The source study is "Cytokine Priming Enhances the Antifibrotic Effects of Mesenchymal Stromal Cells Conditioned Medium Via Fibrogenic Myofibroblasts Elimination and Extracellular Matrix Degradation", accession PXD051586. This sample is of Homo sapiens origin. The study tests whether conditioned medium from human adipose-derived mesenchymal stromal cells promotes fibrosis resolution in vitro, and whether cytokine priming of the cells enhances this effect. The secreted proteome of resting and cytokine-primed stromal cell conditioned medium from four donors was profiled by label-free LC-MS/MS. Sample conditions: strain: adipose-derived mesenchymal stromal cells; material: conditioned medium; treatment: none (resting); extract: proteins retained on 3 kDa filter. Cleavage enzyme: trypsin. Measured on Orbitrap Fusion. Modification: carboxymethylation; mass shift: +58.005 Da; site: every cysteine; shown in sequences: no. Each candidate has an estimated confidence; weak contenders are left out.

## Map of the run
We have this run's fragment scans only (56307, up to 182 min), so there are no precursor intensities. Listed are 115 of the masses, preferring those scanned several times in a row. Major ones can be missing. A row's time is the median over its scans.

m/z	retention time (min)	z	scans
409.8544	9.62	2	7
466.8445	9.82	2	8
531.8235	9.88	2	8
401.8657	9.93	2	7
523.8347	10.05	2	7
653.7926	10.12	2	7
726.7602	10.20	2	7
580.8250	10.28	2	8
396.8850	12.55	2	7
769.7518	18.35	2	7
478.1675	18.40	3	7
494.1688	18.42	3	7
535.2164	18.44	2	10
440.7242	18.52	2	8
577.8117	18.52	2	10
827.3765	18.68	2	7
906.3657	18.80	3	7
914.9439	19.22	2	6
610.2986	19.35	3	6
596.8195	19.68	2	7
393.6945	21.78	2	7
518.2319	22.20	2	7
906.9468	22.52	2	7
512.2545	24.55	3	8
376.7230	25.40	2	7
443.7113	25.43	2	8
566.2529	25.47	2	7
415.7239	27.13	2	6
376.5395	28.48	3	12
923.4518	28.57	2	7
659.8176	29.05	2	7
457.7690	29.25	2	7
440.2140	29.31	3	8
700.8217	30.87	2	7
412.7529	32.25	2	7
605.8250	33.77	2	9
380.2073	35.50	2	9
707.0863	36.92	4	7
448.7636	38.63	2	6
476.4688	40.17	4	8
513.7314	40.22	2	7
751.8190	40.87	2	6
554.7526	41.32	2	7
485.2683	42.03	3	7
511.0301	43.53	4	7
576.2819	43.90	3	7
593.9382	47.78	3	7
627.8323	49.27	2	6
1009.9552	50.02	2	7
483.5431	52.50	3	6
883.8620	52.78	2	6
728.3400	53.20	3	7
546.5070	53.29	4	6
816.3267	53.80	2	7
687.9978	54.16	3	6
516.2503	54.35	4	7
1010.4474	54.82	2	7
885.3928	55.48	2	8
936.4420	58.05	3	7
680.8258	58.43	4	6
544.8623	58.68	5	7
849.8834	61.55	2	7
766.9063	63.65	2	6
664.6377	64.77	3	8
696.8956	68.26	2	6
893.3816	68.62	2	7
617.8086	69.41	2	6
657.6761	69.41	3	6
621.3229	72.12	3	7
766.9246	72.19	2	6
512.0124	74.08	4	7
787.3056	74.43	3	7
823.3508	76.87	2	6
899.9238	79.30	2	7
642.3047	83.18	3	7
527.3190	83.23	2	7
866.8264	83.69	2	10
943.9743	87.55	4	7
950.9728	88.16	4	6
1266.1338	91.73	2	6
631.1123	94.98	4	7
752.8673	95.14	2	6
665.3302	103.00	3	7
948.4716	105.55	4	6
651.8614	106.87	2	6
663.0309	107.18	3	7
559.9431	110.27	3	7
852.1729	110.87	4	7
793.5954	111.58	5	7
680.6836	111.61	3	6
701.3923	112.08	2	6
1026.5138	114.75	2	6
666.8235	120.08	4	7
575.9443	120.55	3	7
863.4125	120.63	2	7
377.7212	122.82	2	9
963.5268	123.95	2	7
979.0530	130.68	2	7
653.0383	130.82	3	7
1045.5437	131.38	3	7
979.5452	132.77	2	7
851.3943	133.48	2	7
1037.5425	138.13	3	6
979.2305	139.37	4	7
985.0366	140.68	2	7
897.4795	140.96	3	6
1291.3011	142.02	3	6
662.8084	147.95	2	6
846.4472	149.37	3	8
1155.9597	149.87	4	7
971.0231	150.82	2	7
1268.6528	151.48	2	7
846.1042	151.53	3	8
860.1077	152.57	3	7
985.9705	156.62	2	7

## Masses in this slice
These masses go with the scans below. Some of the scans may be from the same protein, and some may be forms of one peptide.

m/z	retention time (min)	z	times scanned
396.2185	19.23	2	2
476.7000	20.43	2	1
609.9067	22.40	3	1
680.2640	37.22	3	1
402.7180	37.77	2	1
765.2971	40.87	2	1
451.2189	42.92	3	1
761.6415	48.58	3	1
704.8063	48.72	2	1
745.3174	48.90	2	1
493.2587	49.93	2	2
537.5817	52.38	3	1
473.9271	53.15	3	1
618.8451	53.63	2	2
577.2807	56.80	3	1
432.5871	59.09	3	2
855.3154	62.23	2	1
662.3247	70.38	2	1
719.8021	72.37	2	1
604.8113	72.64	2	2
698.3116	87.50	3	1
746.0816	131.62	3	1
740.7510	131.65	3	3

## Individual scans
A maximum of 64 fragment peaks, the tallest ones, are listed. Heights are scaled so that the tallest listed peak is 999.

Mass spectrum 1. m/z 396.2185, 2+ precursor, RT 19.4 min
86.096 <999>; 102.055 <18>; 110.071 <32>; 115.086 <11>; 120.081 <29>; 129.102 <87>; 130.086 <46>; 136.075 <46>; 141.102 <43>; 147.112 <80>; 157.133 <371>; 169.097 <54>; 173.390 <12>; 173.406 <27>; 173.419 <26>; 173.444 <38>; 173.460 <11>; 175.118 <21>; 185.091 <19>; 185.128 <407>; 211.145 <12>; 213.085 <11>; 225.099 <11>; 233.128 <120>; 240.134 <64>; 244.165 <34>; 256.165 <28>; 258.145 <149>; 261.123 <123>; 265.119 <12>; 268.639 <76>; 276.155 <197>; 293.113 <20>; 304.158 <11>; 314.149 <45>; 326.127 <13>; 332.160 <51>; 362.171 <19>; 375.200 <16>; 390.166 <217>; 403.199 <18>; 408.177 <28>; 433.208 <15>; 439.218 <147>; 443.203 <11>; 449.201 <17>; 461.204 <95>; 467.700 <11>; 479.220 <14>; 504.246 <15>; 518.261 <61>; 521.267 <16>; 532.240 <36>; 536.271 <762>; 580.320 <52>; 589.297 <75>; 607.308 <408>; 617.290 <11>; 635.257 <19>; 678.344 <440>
Peak identities: 147.11 -> y1 +K, 276.16 -> y2 +E, 439.22 -> y3 +Y, 536.27 -> y4 +P, 268.64 -> y4^2+, 607.31 -> y5 +A, 304.16 -> y5^2+, 678.34 -> y6 +A, 185.13 -> b2 +IA, 256.17 -> b3 +A, 129.10 -> y1-18, 130.09 -> y1-17, 258.15 -> y2-18, 518.26 -> y4-18, 589.30 -> y5-18, 157.13 -> a2, 141.10 -> int. AP-28, 169.10 -> int. AP, 233.13 -> int. PY-28, 240.13 -> int. AAP, 261.12 -> int. PY, 265.12 -> int. YE-28, 293.11 -> int. YE, 332.16 -> int. APY, 390.17 -> int. PYE, 403.20 -> int. AAPY, 461.20 -> int. APYE, 86.10 -> Imm-L/I, 102.06 -> Imm-E, 136.08 -> Imm-Y
Peptide: IAAPYEK
Reliability: almost certain, 99%
Competing matches: none close
Protein: Plasminogen activator inhibitor 1 (SERPINE1, P05121)

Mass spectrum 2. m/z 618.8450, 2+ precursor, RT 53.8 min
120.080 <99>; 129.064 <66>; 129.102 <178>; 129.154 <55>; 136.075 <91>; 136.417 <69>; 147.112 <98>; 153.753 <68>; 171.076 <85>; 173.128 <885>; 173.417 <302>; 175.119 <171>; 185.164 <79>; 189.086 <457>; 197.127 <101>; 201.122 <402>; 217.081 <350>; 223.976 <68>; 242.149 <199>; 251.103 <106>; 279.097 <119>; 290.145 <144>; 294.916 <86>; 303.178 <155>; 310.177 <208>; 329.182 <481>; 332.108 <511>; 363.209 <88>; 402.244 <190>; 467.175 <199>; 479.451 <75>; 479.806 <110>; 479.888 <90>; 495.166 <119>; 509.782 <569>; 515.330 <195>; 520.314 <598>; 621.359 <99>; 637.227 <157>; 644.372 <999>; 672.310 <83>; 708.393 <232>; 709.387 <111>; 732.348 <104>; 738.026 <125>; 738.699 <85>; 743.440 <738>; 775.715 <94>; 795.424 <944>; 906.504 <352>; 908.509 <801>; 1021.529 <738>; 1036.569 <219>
Peak identities: 147.11 -> y1 +K, 310.18 -> y2 +Y, 520.31 -> y4 +PL, 621.36 -> y5 +T, 708.39 -> y6 +S, 795.42 -> y7 +S, 908.51 -> y8 +I, 1036.57 -> y9 +Q, 201.12 -> b2 +SL, 329.18 -> b3 +Q, 129.10 -> y1-18, 509.78 -> y9-18^2+, 173.13 -> a2, 171.08 -> int. ST-18, 189.09 -> int. ST, 242.15 -> int. LQ, 136.08 -> Imm-Y
Peptide: SLQISSTPLYK
Reliability: almost certain, 99%
Competing matches: none close
Protein: Fibrillin-1 (FBN1, P35555)

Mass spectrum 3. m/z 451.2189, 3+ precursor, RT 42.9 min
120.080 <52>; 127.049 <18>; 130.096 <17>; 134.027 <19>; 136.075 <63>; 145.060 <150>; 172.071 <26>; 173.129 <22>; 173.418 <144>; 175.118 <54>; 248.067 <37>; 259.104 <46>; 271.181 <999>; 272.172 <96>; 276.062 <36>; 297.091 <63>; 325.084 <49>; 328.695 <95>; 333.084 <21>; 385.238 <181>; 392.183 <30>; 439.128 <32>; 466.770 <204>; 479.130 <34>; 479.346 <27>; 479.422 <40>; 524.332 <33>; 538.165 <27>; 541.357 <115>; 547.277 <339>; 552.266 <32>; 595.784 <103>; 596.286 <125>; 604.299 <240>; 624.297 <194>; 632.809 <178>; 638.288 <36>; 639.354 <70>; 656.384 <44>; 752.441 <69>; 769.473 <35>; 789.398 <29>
Peak identities: 175.12 -> y1 +R, 272.17 -> y2 +P, 541.36 -> y4 +IR, 271.18 -> y4^2+, 656.38 -> y5 +D, 328.70 -> y5^2+, 769.47 -> y6 +L, 385.24 -> y6^2+, 466.77 -> y7^2+ +Y, 547.28 -> y8^2+ +C, 604.30 -> y9^2+ +N, 632.81 -> y10^2+ +G, 145.06 -> b2 +SG, 259.10 -> b3 +N, 524.33 -> y4-17, 639.35 -> y5-17, 752.44 -> y6-17, 595.78 -> y9-17^2+, 624.30 -> y10-17^2+, 127.05 -> b2-18, 172.07 -> int. GN, 276.06 -> int. NC, 297.09 -> int. CY-28, 325.08 -> int. CY, 333.08 -> int. GNC, 392.18 -> int. YLD, 439.13 -> int. NCY, 136.08 -> Imm-Y, 596.29 -> y9-17^2+ M+1
Peptide: SGNCYLDIRPR
Reliability: almost certain, 99%
Competing matches: none close
Protein: Fibrillin-1 (FBN1, P35555)

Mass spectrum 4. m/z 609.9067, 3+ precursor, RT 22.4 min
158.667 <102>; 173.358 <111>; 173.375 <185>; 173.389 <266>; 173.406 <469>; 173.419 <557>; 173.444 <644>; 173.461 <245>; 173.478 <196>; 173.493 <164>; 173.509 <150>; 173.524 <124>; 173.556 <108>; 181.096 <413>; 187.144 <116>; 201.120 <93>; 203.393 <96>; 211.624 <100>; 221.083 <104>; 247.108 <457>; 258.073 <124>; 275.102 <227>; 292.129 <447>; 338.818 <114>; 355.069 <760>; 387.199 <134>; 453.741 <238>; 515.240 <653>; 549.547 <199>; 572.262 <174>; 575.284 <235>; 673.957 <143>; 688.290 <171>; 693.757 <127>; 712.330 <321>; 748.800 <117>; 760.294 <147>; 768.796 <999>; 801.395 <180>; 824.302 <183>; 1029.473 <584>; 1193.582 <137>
Peak identities: 387.20 -> y3 +PDR, 575.28 -> y5 +ST, 712.33 -> y6 +H, 1029.47 -> y9 +PGY, 515.24 -> y9^2+, 572.26 -> y10^2+ +N, 688.29 -> y12^2+ +AC, 768.80 -> y13^2+ +C, 292.13 -> b2 +YQ, 275.10 -> b2-17
Peptide: YQCACNPGYHSTPDR
Reliability: almost certain, 99%
Competing matches: none close
Protein: Fibrillin-1 (FBN1, P35555)

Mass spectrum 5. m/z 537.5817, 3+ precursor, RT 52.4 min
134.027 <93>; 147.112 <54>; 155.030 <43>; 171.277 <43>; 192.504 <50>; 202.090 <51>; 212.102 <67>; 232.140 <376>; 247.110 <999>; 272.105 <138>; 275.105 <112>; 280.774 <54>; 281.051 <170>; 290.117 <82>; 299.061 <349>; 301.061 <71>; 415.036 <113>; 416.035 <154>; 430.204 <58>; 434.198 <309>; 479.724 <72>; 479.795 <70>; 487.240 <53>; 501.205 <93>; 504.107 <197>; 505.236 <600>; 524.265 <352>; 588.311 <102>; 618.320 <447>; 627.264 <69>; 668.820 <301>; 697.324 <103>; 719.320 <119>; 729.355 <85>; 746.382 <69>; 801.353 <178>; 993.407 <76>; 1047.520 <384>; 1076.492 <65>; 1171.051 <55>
Peak identities: 232.14 -> y2 +GR, 434.20 -> y4 +SD, 505.24 -> y5 +A, 618.32 -> y6 +L, 746.38 -> y7 +Q, 1047.52 -> y10 +PGF, 524.27 -> y10^2+, 588.31 -> y11^2+ +K, 668.82 -> y12^2+ +C, 275.11 -> b2 +CI, 993.41 -> b8, 729.36 -> y7-17, 134.03 -> a1, 247.11 -> a2, 290.12 -> int. CK
Peptide: CICKPGFQLASDGR
Reliability: almost certain, 99%
Competing matches: none close
Protein: Fibrillin-1 (FBN1, P35555)

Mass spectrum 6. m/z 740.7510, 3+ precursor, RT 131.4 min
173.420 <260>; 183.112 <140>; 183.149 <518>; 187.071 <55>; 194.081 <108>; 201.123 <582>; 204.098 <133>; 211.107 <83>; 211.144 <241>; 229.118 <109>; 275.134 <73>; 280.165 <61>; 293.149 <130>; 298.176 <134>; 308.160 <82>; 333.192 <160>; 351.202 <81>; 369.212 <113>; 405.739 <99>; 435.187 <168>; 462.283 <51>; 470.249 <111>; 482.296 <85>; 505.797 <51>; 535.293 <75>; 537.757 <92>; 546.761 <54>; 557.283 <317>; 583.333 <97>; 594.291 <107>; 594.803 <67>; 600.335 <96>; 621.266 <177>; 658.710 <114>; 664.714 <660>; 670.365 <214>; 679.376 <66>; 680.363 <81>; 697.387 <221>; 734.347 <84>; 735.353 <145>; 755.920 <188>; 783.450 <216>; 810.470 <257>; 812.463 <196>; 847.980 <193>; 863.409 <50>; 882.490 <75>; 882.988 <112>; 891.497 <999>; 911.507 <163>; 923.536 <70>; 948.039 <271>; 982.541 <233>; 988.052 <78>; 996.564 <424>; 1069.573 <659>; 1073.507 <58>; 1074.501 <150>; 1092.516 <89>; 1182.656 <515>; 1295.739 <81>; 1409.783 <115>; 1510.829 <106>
Peak identities: 333.19 -> y2 +WK, 470.25 -> y3 +H, 557.28 -> y4 +S, 670.37 -> y5 +I, 783.45 -> y6 +L, 911.51 -> y7 +Q, 982.54 -> y8 +A, 1069.57 -> y9 +S, 535.29 -> y9^2+, 1182.66 -> y10 +L, 1295.74 -> y11 +I, 1409.78 -> y12 +N, 1510.83 -> y13 +T, 755.92 -> y13^2+, 812.46 -> y14^2+ +L, 847.98 -> y15^2+ +A, 891.50 -> y16^2+ +S, 948.04 -> y17^2+ +L, 996.56 -> y18^2+ +P, 664.71 -> y18^3+, 229.12 -> b2 +EV, 882.49 -> y16-18^2+, 882.99 -> y16-17^2+, 988.05 -> y18-17^2+, 211.11 -> b2-18, 308.16 -> b3-18, 201.12 -> a2, 298.18 -> a3, 183.15 -> int. PL-28, 211.14 -> int. PL, 369.21 -> int. PLSA, 482.30 -> int. PLSAL
Peptide: EVPLSALTNILSAQLISHWK
Reliability: almost certain, 99%
Competing matches: none close
Protein: Plasminogen activator inhibitor 1 (SERPINE1, P05121)

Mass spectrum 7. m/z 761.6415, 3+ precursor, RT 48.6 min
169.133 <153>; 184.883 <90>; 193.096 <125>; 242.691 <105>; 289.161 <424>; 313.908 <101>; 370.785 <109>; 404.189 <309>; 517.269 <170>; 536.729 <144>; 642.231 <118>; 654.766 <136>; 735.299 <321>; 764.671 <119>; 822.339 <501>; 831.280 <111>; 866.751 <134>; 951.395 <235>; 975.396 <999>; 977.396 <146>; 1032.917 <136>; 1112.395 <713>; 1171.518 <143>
Peak identities: 289.16 -> y3 +GGR, 404.19 -> y4 +N[+0.9840], 517.27 -> y5 +L, 822.34 -> y8 +SGC, 1112.40 -> y10 +CE, 654.77 -> y12^2+ +PV, 975.40 -> b9, 536.73 -> b10^2+ +P, 1171.52 -> b11 +V, 193.10 -> a2
Peptide: GYIGTHCGQPVCESGCLN[+0.9840]GGR
Reliability: highly likely, 90%
Competing matches: none close
Protein: Fibrillin-1 (FBN1, P35555)

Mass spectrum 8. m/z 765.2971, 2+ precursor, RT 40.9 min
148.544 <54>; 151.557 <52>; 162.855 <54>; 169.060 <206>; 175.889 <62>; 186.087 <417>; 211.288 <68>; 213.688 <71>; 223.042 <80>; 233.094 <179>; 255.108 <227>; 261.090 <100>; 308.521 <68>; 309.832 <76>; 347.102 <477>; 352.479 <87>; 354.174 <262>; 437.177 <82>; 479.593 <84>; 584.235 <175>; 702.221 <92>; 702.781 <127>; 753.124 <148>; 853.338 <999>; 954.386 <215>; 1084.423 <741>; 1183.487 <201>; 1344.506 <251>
Peak identities: nothing assigned
Peptide: no confident match

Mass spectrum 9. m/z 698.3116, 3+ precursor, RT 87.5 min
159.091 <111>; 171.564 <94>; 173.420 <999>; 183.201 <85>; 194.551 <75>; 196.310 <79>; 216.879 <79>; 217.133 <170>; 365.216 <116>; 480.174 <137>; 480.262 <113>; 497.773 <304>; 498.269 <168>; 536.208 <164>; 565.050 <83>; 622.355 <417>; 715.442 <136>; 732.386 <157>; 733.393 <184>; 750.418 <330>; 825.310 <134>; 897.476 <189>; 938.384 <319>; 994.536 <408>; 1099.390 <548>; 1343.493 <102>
Peak identities: 365.22 -> y3 +AFK, 622.36 -> y6 +GTV, 750.42 -> y7 +Q, 897.48 -> y8 +F, 994.54 -> y9 +P, 497.77 -> y9^2+, 825.31 -> b7, 938.38 -> b8 +I, 1099.39 -> b9 +C, 1343.49 -> b11 +PF, 733.39 -> y7-17, 159.09 -> Imm-W
Peptide: GWGPHCEICPFQGTVAFK
Reliability: highly likely, 90%
Competing matches: none close
Protein: Fibrillin-1 (FBN1, P35555)

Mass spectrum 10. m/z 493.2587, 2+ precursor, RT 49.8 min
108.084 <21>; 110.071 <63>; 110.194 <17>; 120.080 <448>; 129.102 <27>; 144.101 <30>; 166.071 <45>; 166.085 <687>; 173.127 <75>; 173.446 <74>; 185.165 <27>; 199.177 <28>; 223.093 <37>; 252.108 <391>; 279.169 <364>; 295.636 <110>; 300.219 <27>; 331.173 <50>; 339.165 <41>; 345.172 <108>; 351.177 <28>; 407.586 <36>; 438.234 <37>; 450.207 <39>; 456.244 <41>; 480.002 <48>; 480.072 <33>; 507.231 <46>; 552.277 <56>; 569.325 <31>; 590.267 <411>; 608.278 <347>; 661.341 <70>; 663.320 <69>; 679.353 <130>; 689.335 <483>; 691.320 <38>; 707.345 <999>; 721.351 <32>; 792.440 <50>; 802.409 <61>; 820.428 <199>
Peak identities: 166.09 -> y1 +F, 279.17 -> y2 +L, 252.11 -> b2 +HN, 450.21 -> b4 +PT, 507.23 -> b5 +G, 608.28 -> b6 +T, 707.35 -> b7 +V, 820.43 -> b8 +L, 590.27 -> b6-18, 295.64 -> b6-18^2+, 689.34 -> b7-18, 345.17 -> b7-18^2+, 802.41 -> b8-18, 679.35 -> a7, 456.24 -> int. PTGTV, 569.33 -> int. PTGTVL, 110.07 -> Imm-H, 120.08 -> Imm-F
Peptide: HNPTGTVLF
Reliability: almost certain, 99%
Competing matches: none close
Protein: Plasminogen activator inhibitor 1 (SERPINE1, P05121)

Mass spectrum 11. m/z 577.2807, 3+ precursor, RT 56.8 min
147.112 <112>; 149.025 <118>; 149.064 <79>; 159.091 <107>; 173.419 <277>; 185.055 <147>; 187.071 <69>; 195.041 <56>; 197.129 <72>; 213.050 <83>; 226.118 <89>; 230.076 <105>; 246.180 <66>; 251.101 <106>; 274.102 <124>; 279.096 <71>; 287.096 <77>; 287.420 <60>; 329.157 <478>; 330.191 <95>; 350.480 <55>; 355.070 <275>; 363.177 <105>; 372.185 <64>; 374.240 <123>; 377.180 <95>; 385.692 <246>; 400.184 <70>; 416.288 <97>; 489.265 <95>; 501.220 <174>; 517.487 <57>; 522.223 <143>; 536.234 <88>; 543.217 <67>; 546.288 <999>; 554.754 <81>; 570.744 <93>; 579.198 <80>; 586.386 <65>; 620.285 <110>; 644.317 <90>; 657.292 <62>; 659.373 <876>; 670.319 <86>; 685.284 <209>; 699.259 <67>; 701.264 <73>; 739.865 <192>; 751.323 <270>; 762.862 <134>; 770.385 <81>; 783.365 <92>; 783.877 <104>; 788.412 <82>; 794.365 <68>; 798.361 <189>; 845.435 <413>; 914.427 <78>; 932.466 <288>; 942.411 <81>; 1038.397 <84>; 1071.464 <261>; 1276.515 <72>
Peak identities: 147.11 -> y1 +K, 374.24 -> y3 +NL, 489.27 -> y4 +D, 546.29 -> y5 +G, 659.37 -> y6 +L, 330.19 -> y6^2+, 788.41 -> y7 +E, 845.44 -> y8 +G, 932.47 -> y9 +S, 783.88 -> y14^2+, 279.10 -> b2 +YD, 522.22 -> b4 +KD, 685.28 -> b5 +Y, 798.36 -> b6 +L, 942.41 -> b8 +SG, 1071.46 -> b9 +E, 536.23 -> b9^2+, 783.37 -> b14-18^2+, 251.10 -> a2, 657.29 -> a5, 914.43 -> a8, 187.07 -> int. GE, 230.08 -> int. DN, 274.10 -> int. SGE, 287.10 -> int. GDN, 400.18 -> int. LGDN
Peptide: YDKDYLSGELGDNLK
Reliability: almost certain, 99%
Competing matches: none close
Protein: Fibrillin-1 (FBN1, P35555)

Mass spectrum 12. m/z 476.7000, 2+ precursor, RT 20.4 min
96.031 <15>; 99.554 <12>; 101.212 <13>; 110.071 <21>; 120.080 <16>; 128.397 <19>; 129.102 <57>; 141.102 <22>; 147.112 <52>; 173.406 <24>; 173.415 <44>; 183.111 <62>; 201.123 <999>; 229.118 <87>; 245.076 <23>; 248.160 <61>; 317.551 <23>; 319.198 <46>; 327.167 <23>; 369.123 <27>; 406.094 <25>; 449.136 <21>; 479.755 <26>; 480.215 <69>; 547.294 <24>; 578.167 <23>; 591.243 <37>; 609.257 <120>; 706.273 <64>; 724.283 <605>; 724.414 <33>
Peak identities: 147.11 -> y1 +K, 248.16 -> y2 +T, 319.20 -> y3 +A, 480.22 -> y4 +C, 609.26 -> y5 +E, 724.28 -> y6 +D, 229.12 -> b2 +DL, 129.10 -> y1-18, 591.24 -> y5-18, 706.27 -> y6-18, 201.12 -> a2, 245.08 -> int. DE, 406.09 -> int. DEC
Peptide: DLDECATK
Reliability: almost certain, 99%
Competing matches: none close
Protein: Fibrillin-1 (FBN1, P35555)

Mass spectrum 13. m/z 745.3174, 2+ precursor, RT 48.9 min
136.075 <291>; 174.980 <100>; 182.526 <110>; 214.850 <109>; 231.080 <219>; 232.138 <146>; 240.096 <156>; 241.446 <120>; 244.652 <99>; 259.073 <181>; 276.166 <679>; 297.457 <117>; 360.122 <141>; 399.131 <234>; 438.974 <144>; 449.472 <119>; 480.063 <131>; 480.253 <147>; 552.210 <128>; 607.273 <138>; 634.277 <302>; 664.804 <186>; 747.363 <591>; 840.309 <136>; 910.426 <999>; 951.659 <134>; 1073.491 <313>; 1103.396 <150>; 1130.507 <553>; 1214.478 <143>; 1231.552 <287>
Peak identities: 276.17 -> y2 +TR, 634.28 -> y5 +NED, 747.36 -> y6 +L, 910.43 -> y7 +Y, 1073.49 -> y8 +Y, 1130.51 -> y9 +G, 1231.55 -> y10 +T, 664.80 -> y11^2+ +P, 259.07 -> b2 +CP, 360.12 -> b3 +T, 1214.48 -> b10, 607.27 -> y10-18^2+, 399.13 -> b4-18, 231.08 -> a2, 136.08 -> Imm-Y
Peptide: CPTGYYLNEDTR
Reliability: almost certain, 99%
Competing matches: none close
Protein: Fibrillin-1 (FBN1, P35555)

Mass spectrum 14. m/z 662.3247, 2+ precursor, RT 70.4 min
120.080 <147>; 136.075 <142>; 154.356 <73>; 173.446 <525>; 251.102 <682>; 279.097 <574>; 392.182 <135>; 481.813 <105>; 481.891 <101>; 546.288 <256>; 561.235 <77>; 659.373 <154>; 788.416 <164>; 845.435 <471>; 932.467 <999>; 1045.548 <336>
Relative to scan 11, this peptide measures about 406.19 Da lighter. Recurring here: that scan's y5, y6, y7, y8 and y9. Moved by the same mass: scan 11's b5 to 279.10 (b2 here), b6 to 392.18 (b3 here).
Peak identities: 546.29 -> y5, 659.37 -> y6 +L, 788.42 -> y7 +E, 845.44 -> y8 +G, 932.47 -> y9 +S, 1045.55 -> y10 +L, 279.10 -> b2 +DY, 392.18 -> b3 +L, 251.10 -> a2, 136.08 -> Imm-Y
Peptide: DYLSGELGDNLK
Reliability: almost certain, 99%
Competing matches: none close
Protein: Fibrillin-1 (FBN1, P35555)

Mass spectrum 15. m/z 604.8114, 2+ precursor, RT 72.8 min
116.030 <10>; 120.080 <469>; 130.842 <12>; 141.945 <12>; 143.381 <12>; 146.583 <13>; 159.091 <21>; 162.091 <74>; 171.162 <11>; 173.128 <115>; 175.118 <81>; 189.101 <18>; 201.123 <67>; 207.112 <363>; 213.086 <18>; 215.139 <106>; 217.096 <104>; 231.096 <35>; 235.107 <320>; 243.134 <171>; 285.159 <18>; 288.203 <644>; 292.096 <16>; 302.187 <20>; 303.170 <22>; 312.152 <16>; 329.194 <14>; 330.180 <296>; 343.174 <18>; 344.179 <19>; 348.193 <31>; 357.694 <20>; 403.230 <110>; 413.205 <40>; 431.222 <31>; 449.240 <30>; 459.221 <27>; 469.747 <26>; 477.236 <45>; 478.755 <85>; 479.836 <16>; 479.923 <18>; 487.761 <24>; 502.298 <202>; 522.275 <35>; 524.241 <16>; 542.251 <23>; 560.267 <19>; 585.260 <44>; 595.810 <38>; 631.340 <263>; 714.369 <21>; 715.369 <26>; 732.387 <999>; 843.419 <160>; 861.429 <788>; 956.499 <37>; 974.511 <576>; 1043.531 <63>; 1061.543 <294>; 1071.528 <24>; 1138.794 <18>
Peak identities: 175.12 -> y1 +R, 288.20 -> y2 +L, 403.23 -> y3 +D, 502.30 -> y4 +V, 631.34 -> y5 +E, 732.39 -> y6 +T, 861.43 -> y7 +E, 431.22 -> y7^2+, 974.51 -> y8 +L, 487.76 -> y8^2+, 1061.54 -> y9 +S, 235.11 -> b2 +FS, 348.19 -> b3 +L, 477.24 -> b4 +E, 357.69 -> y6-18^2+, 843.42 -> y7-18, 956.50 -> y8-18, 478.76 -> y8-18^2+, 1043.53 -> y9-18, 522.28 -> y9-18^2+, 217.10 -> b2-18, 330.18 -> b3-18, 459.22 -> b4-18, 560.27 -> b5-18, 207.11 -> a2, 449.24 -> a4, 595.81 -> p-18^2+, 173.13 -> int. SL-28, 201.12 -> int. SL, 213.09 -> int. ET-18, 215.14 -> int. LE-28, 231.10 -> int. ET, 243.13 -> int. LE, 344.18 -> int. LET, 120.08 -> Imm-F
Peptide: FSLETEVDLR
Reliability: almost certain, 99%
Competing matches: none close
Protein: Plasminogen activator inhibitor 1 (SERPINE1, P05121)

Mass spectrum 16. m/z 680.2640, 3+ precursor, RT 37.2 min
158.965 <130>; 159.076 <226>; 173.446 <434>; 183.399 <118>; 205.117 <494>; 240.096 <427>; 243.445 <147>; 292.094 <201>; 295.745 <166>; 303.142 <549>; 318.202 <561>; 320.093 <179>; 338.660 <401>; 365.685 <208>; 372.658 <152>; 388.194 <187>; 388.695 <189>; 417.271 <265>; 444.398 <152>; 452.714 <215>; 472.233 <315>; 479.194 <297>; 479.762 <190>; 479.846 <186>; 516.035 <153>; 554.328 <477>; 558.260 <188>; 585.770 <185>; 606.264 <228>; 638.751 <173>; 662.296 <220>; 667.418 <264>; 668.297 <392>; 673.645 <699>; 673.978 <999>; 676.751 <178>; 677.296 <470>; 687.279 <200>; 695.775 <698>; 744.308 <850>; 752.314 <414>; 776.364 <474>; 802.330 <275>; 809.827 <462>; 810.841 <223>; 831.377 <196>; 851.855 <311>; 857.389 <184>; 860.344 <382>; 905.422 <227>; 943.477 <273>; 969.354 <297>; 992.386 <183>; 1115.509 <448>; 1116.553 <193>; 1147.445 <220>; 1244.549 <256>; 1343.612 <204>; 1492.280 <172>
Peak identities: 479.19 -> y4, 240.10 -> y4^2+, 687.28 -> y6 +AH, 744.31 -> y7 +G, 372.66 -> y7^2+, 857.39 -> y8 +I, 1147.45 -> y10 +CE, 638.75 -> y11^2+ +E, 695.78 -> y12^2+ +N, 752.31 -> y13^2+ +I, 809.83 -> y14^2+ +D, 860.34 -> y15^2+ +T, 969.35 -> y17^2+ +GC, 159.08 -> b2 +TG, 320.09 -> b3 +C, 851.86 -> y15-17^2+, 292.09 -> a3
Peptide: TGCTDINECEIGAHNCGK
Reliability: almost certain, 99%
Competing matches: none close
Protein: Fibrillin-1 (FBN1, P35555)

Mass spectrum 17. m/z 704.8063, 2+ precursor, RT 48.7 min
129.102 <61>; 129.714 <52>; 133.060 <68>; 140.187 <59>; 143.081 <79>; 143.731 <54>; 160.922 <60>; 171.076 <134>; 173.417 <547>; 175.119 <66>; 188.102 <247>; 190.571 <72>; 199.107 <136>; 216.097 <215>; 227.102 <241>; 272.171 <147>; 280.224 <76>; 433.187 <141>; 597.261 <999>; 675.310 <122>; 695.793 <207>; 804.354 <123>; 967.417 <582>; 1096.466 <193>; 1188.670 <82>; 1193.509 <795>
Peak identities: 175.12 -> y1 +R, 272.17 -> y2 +P, 433.19 -> y3 +C, 675.31 -> y5 +EL, 804.35 -> y6 +E, 967.42 -> y7 +Y, 1096.47 -> y8 +E, 1193.51 -> y9 +P, 597.26 -> y9^2+, 216.10 -> b2 +NT, 188.10 -> a2, 695.79 -> p-18^2+, 199.11 -> int. TP, 227.10 -> int. PE
Peptide: NTPEYEELCPR
Reliability: almost certain, 99%
Competing matches: none close
Protein: Fibrillin-1 (FBN1, P35555)

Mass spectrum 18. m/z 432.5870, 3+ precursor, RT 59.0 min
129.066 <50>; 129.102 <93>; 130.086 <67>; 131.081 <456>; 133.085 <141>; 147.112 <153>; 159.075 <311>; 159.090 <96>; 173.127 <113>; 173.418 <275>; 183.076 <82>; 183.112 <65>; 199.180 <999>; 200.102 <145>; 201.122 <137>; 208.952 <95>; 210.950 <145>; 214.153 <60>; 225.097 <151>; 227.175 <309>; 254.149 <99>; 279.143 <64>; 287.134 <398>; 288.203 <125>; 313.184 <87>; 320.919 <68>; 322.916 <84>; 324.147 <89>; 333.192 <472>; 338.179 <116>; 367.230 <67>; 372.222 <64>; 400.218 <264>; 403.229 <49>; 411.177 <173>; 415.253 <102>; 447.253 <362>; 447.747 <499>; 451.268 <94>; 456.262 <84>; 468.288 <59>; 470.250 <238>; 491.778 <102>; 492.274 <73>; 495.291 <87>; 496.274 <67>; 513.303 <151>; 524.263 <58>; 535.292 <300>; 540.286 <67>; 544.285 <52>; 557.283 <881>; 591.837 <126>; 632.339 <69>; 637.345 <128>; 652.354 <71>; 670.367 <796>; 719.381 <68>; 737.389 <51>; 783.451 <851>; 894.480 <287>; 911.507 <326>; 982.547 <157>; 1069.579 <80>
Relative to scan 6, this peptide measures about 924.49 Da lighter. Shared peaks include scan 6's y3, y4, y5, y6, y7, y8, y9 and y9^2+.
Peak identities: 147.11 -> y1 +K, 333.19 -> y2 +W, 470.25 -> y3 +H, 557.28 -> y4 +S, 279.14 -> y4^2+, 670.37 -> y5 +I, 783.45 -> y6 +L, 911.51 -> y7 +Q, 456.26 -> y7^2+, 982.55 -> y8 +A, 491.78 -> y8^2+, 1069.58 -> y9 +S, 535.29 -> y9^2+, 591.84 -> y10^2+ +L, 227.18 -> b2 +IL, 513.30 -> b5 +SAQ, 129.10 -> y1-18, 130.09 -> y1-17, 652.35 -> y5-18, 894.48 -> y7-17, 447.25 -> y7-18^2+, 447.75 -> y7-17^2+, 367.23 -> b4-18, 495.29 -> b5-18, 496.27 -> b5-17, 199.18 -> a2, 131.08 -> int. SA-28, 159.08 -> int. SA, 173.13 -> int. LS-28, 183.11 -> int. LS-18, 200.10 -> int. AQ, 201.12 -> int. LS, 225.10 -> int. SH, 287.13 -> int. SAQ, 313.18 -> int. AQL, 324.15 -> int. HW, 338.18 -> int. ISH, 400.22 -> int. LSAQ, 411.18 -> int. SHW, 451.27 -> int. LISH, 524.26 -> int. ISHW, 159.09 -> Imm-W
Peptide: ILSAQLISHWK
Reliability: almost certain, 99%
Competing matches: none close
Protein: Plasminogen activator inhibitor 1 (SERPINE1, P05121)

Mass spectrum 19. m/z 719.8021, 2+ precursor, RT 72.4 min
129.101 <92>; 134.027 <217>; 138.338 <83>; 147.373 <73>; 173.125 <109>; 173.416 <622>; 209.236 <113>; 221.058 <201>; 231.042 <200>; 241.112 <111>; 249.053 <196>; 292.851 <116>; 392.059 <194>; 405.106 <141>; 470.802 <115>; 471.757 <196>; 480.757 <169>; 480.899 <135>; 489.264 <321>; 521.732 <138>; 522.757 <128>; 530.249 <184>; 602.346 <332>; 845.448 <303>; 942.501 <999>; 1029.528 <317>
Peak identities: 489.26 -> y5, 602.35 -> y6 +I, 845.45 -> y8 +GW, 942.50 -> y9 +P, 471.76 -> y9^2+, 1029.53 -> y10 +S, 249.05 -> b2 +CS, 129.10 -> y1-18, 231.04 -> b2-18, 392.06 -> b3-18, 134.03 -> a1, 221.06 -> a2
Peptide: CSCSPGWIGDGIK
Reliability: almost certain, 99%
Competing matches: none close
Protein: Fibrillin-1 (FBN1, P35555)

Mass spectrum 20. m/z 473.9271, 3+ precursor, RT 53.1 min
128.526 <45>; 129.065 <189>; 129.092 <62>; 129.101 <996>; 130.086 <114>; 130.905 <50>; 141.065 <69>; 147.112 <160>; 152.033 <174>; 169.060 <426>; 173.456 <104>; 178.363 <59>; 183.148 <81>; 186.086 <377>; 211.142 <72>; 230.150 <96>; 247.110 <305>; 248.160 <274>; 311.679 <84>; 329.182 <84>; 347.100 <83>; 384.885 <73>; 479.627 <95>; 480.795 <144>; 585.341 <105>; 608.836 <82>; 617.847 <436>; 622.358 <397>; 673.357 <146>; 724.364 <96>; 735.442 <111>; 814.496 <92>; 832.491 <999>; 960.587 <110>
Peak identities: 147.11 -> y1 +K, 248.16 -> y2 +T, 622.36 -> y6, 311.68 -> y6^2+, 735.44 -> y7 +L, 832.49 -> y8 +P, 960.59 -> y9 +K, 480.80 -> y9^2+, 617.85 -> y11^2+ +CI, 186.09 -> b2 +GQ, 347.10 -> b3 +C, 129.10 -> y1-18, 130.09 -> y1-17, 230.15 -> y2-18, 814.50 -> y8-18, 608.84 -> y11-18^2+, 673.36 -> y12-17^2+, 169.06 -> b2-17, 129.07 -> int. GA, 183.15 -> int. PL-28, 211.14 -> int. PL, 329.18 -> int. GAVT, 585.34 -> int. PLFGAV
Peptide: GQCIKPLFGAVTK
Reliability: almost certain, 99%
Competing matches: none close
Protein: Fibrillin-1 (FBN1, P35555)

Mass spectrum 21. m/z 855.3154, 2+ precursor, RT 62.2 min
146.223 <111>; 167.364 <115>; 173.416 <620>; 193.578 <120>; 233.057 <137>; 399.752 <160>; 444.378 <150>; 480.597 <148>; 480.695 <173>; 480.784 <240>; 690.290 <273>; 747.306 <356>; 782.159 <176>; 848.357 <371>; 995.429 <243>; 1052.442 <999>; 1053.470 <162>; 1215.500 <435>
Peak identities: 690.29 -> y5, 747.31 -> y6 +G, 848.36 -> y7 +T, 995.43 -> y8 +F, 1052.44 -> y9 +G, 1215.50 -> y10 +Y, 233.06 -> b2 +CA
Peptide: CACTYGFTGPQCER
Reliability: almost certain, 99%
Competing matches: none close
Protein: Fibrillin-1 (FBN1, P35555)

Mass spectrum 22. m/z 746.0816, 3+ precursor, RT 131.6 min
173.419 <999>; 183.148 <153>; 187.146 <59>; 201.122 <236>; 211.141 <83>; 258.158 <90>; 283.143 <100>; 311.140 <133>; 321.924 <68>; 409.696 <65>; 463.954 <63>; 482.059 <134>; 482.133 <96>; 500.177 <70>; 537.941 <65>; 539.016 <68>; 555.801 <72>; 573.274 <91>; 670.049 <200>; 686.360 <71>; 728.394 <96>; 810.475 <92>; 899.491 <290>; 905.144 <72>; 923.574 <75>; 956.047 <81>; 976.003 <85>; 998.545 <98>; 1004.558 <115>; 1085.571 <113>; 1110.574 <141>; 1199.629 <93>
Peak identities: 573.27 -> y4, 686.36 -> y5 +I, 998.55 -> y8 +AQL, 1085.57 -> y9 +S, 899.49 -> y16^2+, 956.05 -> y17^2+ +L, 1004.56 -> y18^2+ +P, 201.12 -> a2
Peptide: EVPLSALTNILSAQLISHW[+15.9949]K
Reliability: less likely, 30%
Competing matches: EVPLSALTNILSAQLISH[+15.9949]WK - less likely, 10%
Protein: Plasminogen activator inhibitor 1 (SERPINE1, P05121), if the peptide is right

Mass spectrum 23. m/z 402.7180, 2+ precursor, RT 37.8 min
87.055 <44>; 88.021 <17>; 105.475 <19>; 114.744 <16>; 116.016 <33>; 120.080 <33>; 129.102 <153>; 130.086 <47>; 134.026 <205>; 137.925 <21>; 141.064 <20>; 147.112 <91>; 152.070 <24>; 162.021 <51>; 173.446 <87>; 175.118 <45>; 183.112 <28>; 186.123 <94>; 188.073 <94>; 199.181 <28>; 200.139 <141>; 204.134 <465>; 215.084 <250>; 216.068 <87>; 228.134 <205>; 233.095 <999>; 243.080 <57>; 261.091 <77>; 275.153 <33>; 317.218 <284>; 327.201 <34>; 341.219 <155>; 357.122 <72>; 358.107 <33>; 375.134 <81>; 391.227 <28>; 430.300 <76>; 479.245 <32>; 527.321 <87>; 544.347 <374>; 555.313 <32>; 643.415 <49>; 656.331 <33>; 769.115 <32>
Peak identities: 147.11 -> y1 +K, 204.13 -> y2 +G, 317.22 -> y3 +I, 430.30 -> y4 +L, 544.35 -> y5 +N, 643.42 -> y6 +V, 261.09 -> b2 +CV, 375.13 -> b3 +N, 129.10 -> y1-18, 130.09 -> y1-17, 186.12 -> y2-18, 527.32 -> y5-17, 243.08 -> b2-18, 357.12 -> b3-18, 358.11 -> b3-17, 134.03 -> a1, 233.10 -> a2, 200.14 -> int. NL-28, 228.13 -> int. NL, 327.20 -> int. VNL, 341.22 -> int. NLI, 87.06 -> Imm-N
Peptide: CVNLIGK
Reliability: almost certain, 99%
Competing matches: none close
Protein: Fibrillin-1 (FBN1, P35555)

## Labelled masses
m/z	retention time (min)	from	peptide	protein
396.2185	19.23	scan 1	IAAPYEK	SERPINE1
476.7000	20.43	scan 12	DLDECATK	FBN1
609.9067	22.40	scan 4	YQCACNPGYHSTPDR	FBN1
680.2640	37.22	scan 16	TGCTDINECEIGAHNCGK	FBN1
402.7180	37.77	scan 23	CVNLIGK	FBN1
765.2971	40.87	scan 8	unassigned	-
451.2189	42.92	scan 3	SGNCYLDIRPR	FBN1
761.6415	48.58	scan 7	GYIGTHCGQPVCESGCLN[+0.9840]GGR	FBN1
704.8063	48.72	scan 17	NTPEYEELCPR	FBN1
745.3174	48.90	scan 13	CPTGYYLNEDTR	FBN1
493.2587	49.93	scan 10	HNPTGTVLF	SERPINE1
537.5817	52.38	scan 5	CICKPGFQLASDGR	FBN1
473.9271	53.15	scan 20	GQCIKPLFGAVTK	FBN1
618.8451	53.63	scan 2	SLQISSTPLYK	FBN1
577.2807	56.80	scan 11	YDKDYLSGELGDNLK	FBN1
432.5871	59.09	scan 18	ILSAQLISHWK	SERPINE1
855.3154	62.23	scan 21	CACTYGFTGPQCER	FBN1
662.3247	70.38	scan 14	DYLSGELGDNLK	FBN1
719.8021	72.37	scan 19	CSCSPGWIGDGIK	FBN1
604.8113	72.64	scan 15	FSLETEVDLR	SERPINE1
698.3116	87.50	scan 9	GWGPHCEICPFQGTVAFK	FBN1
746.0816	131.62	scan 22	EVPLSALTNILSAQLISHW[+15.9949]K (only a guess)	SERPINE1, if the peptide is right
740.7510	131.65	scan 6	EVPLSALTNILSAQLISHWK	SERPINE1

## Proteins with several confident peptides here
- Scans 1, 6, 10, 15 and 18: 5 peptides of Plasminogen activator inhibitor 1 (SERPINE1, P05121). These scans cover residues 260-286, 301-310 and 387-395 of its 402 residues. Scan 22 may belong here too.
- Scans 2, 3, 4, 5, 7, 9, 11, 12, 13, 14, 16, 17, 19, 20, 21 and 23: 16 peptides of Fibrillin-1 (FBN1, P35555). These scans cover residues 139-159, 166-179, 596-609, 668-680, 1000-1010, 1171-1192, 1318-1335, 1348-1360, 1531-1541, 1633-1644, 2370-2387, 2485-2492, 2828-2838 and 2849-2863 of its 2871 residues.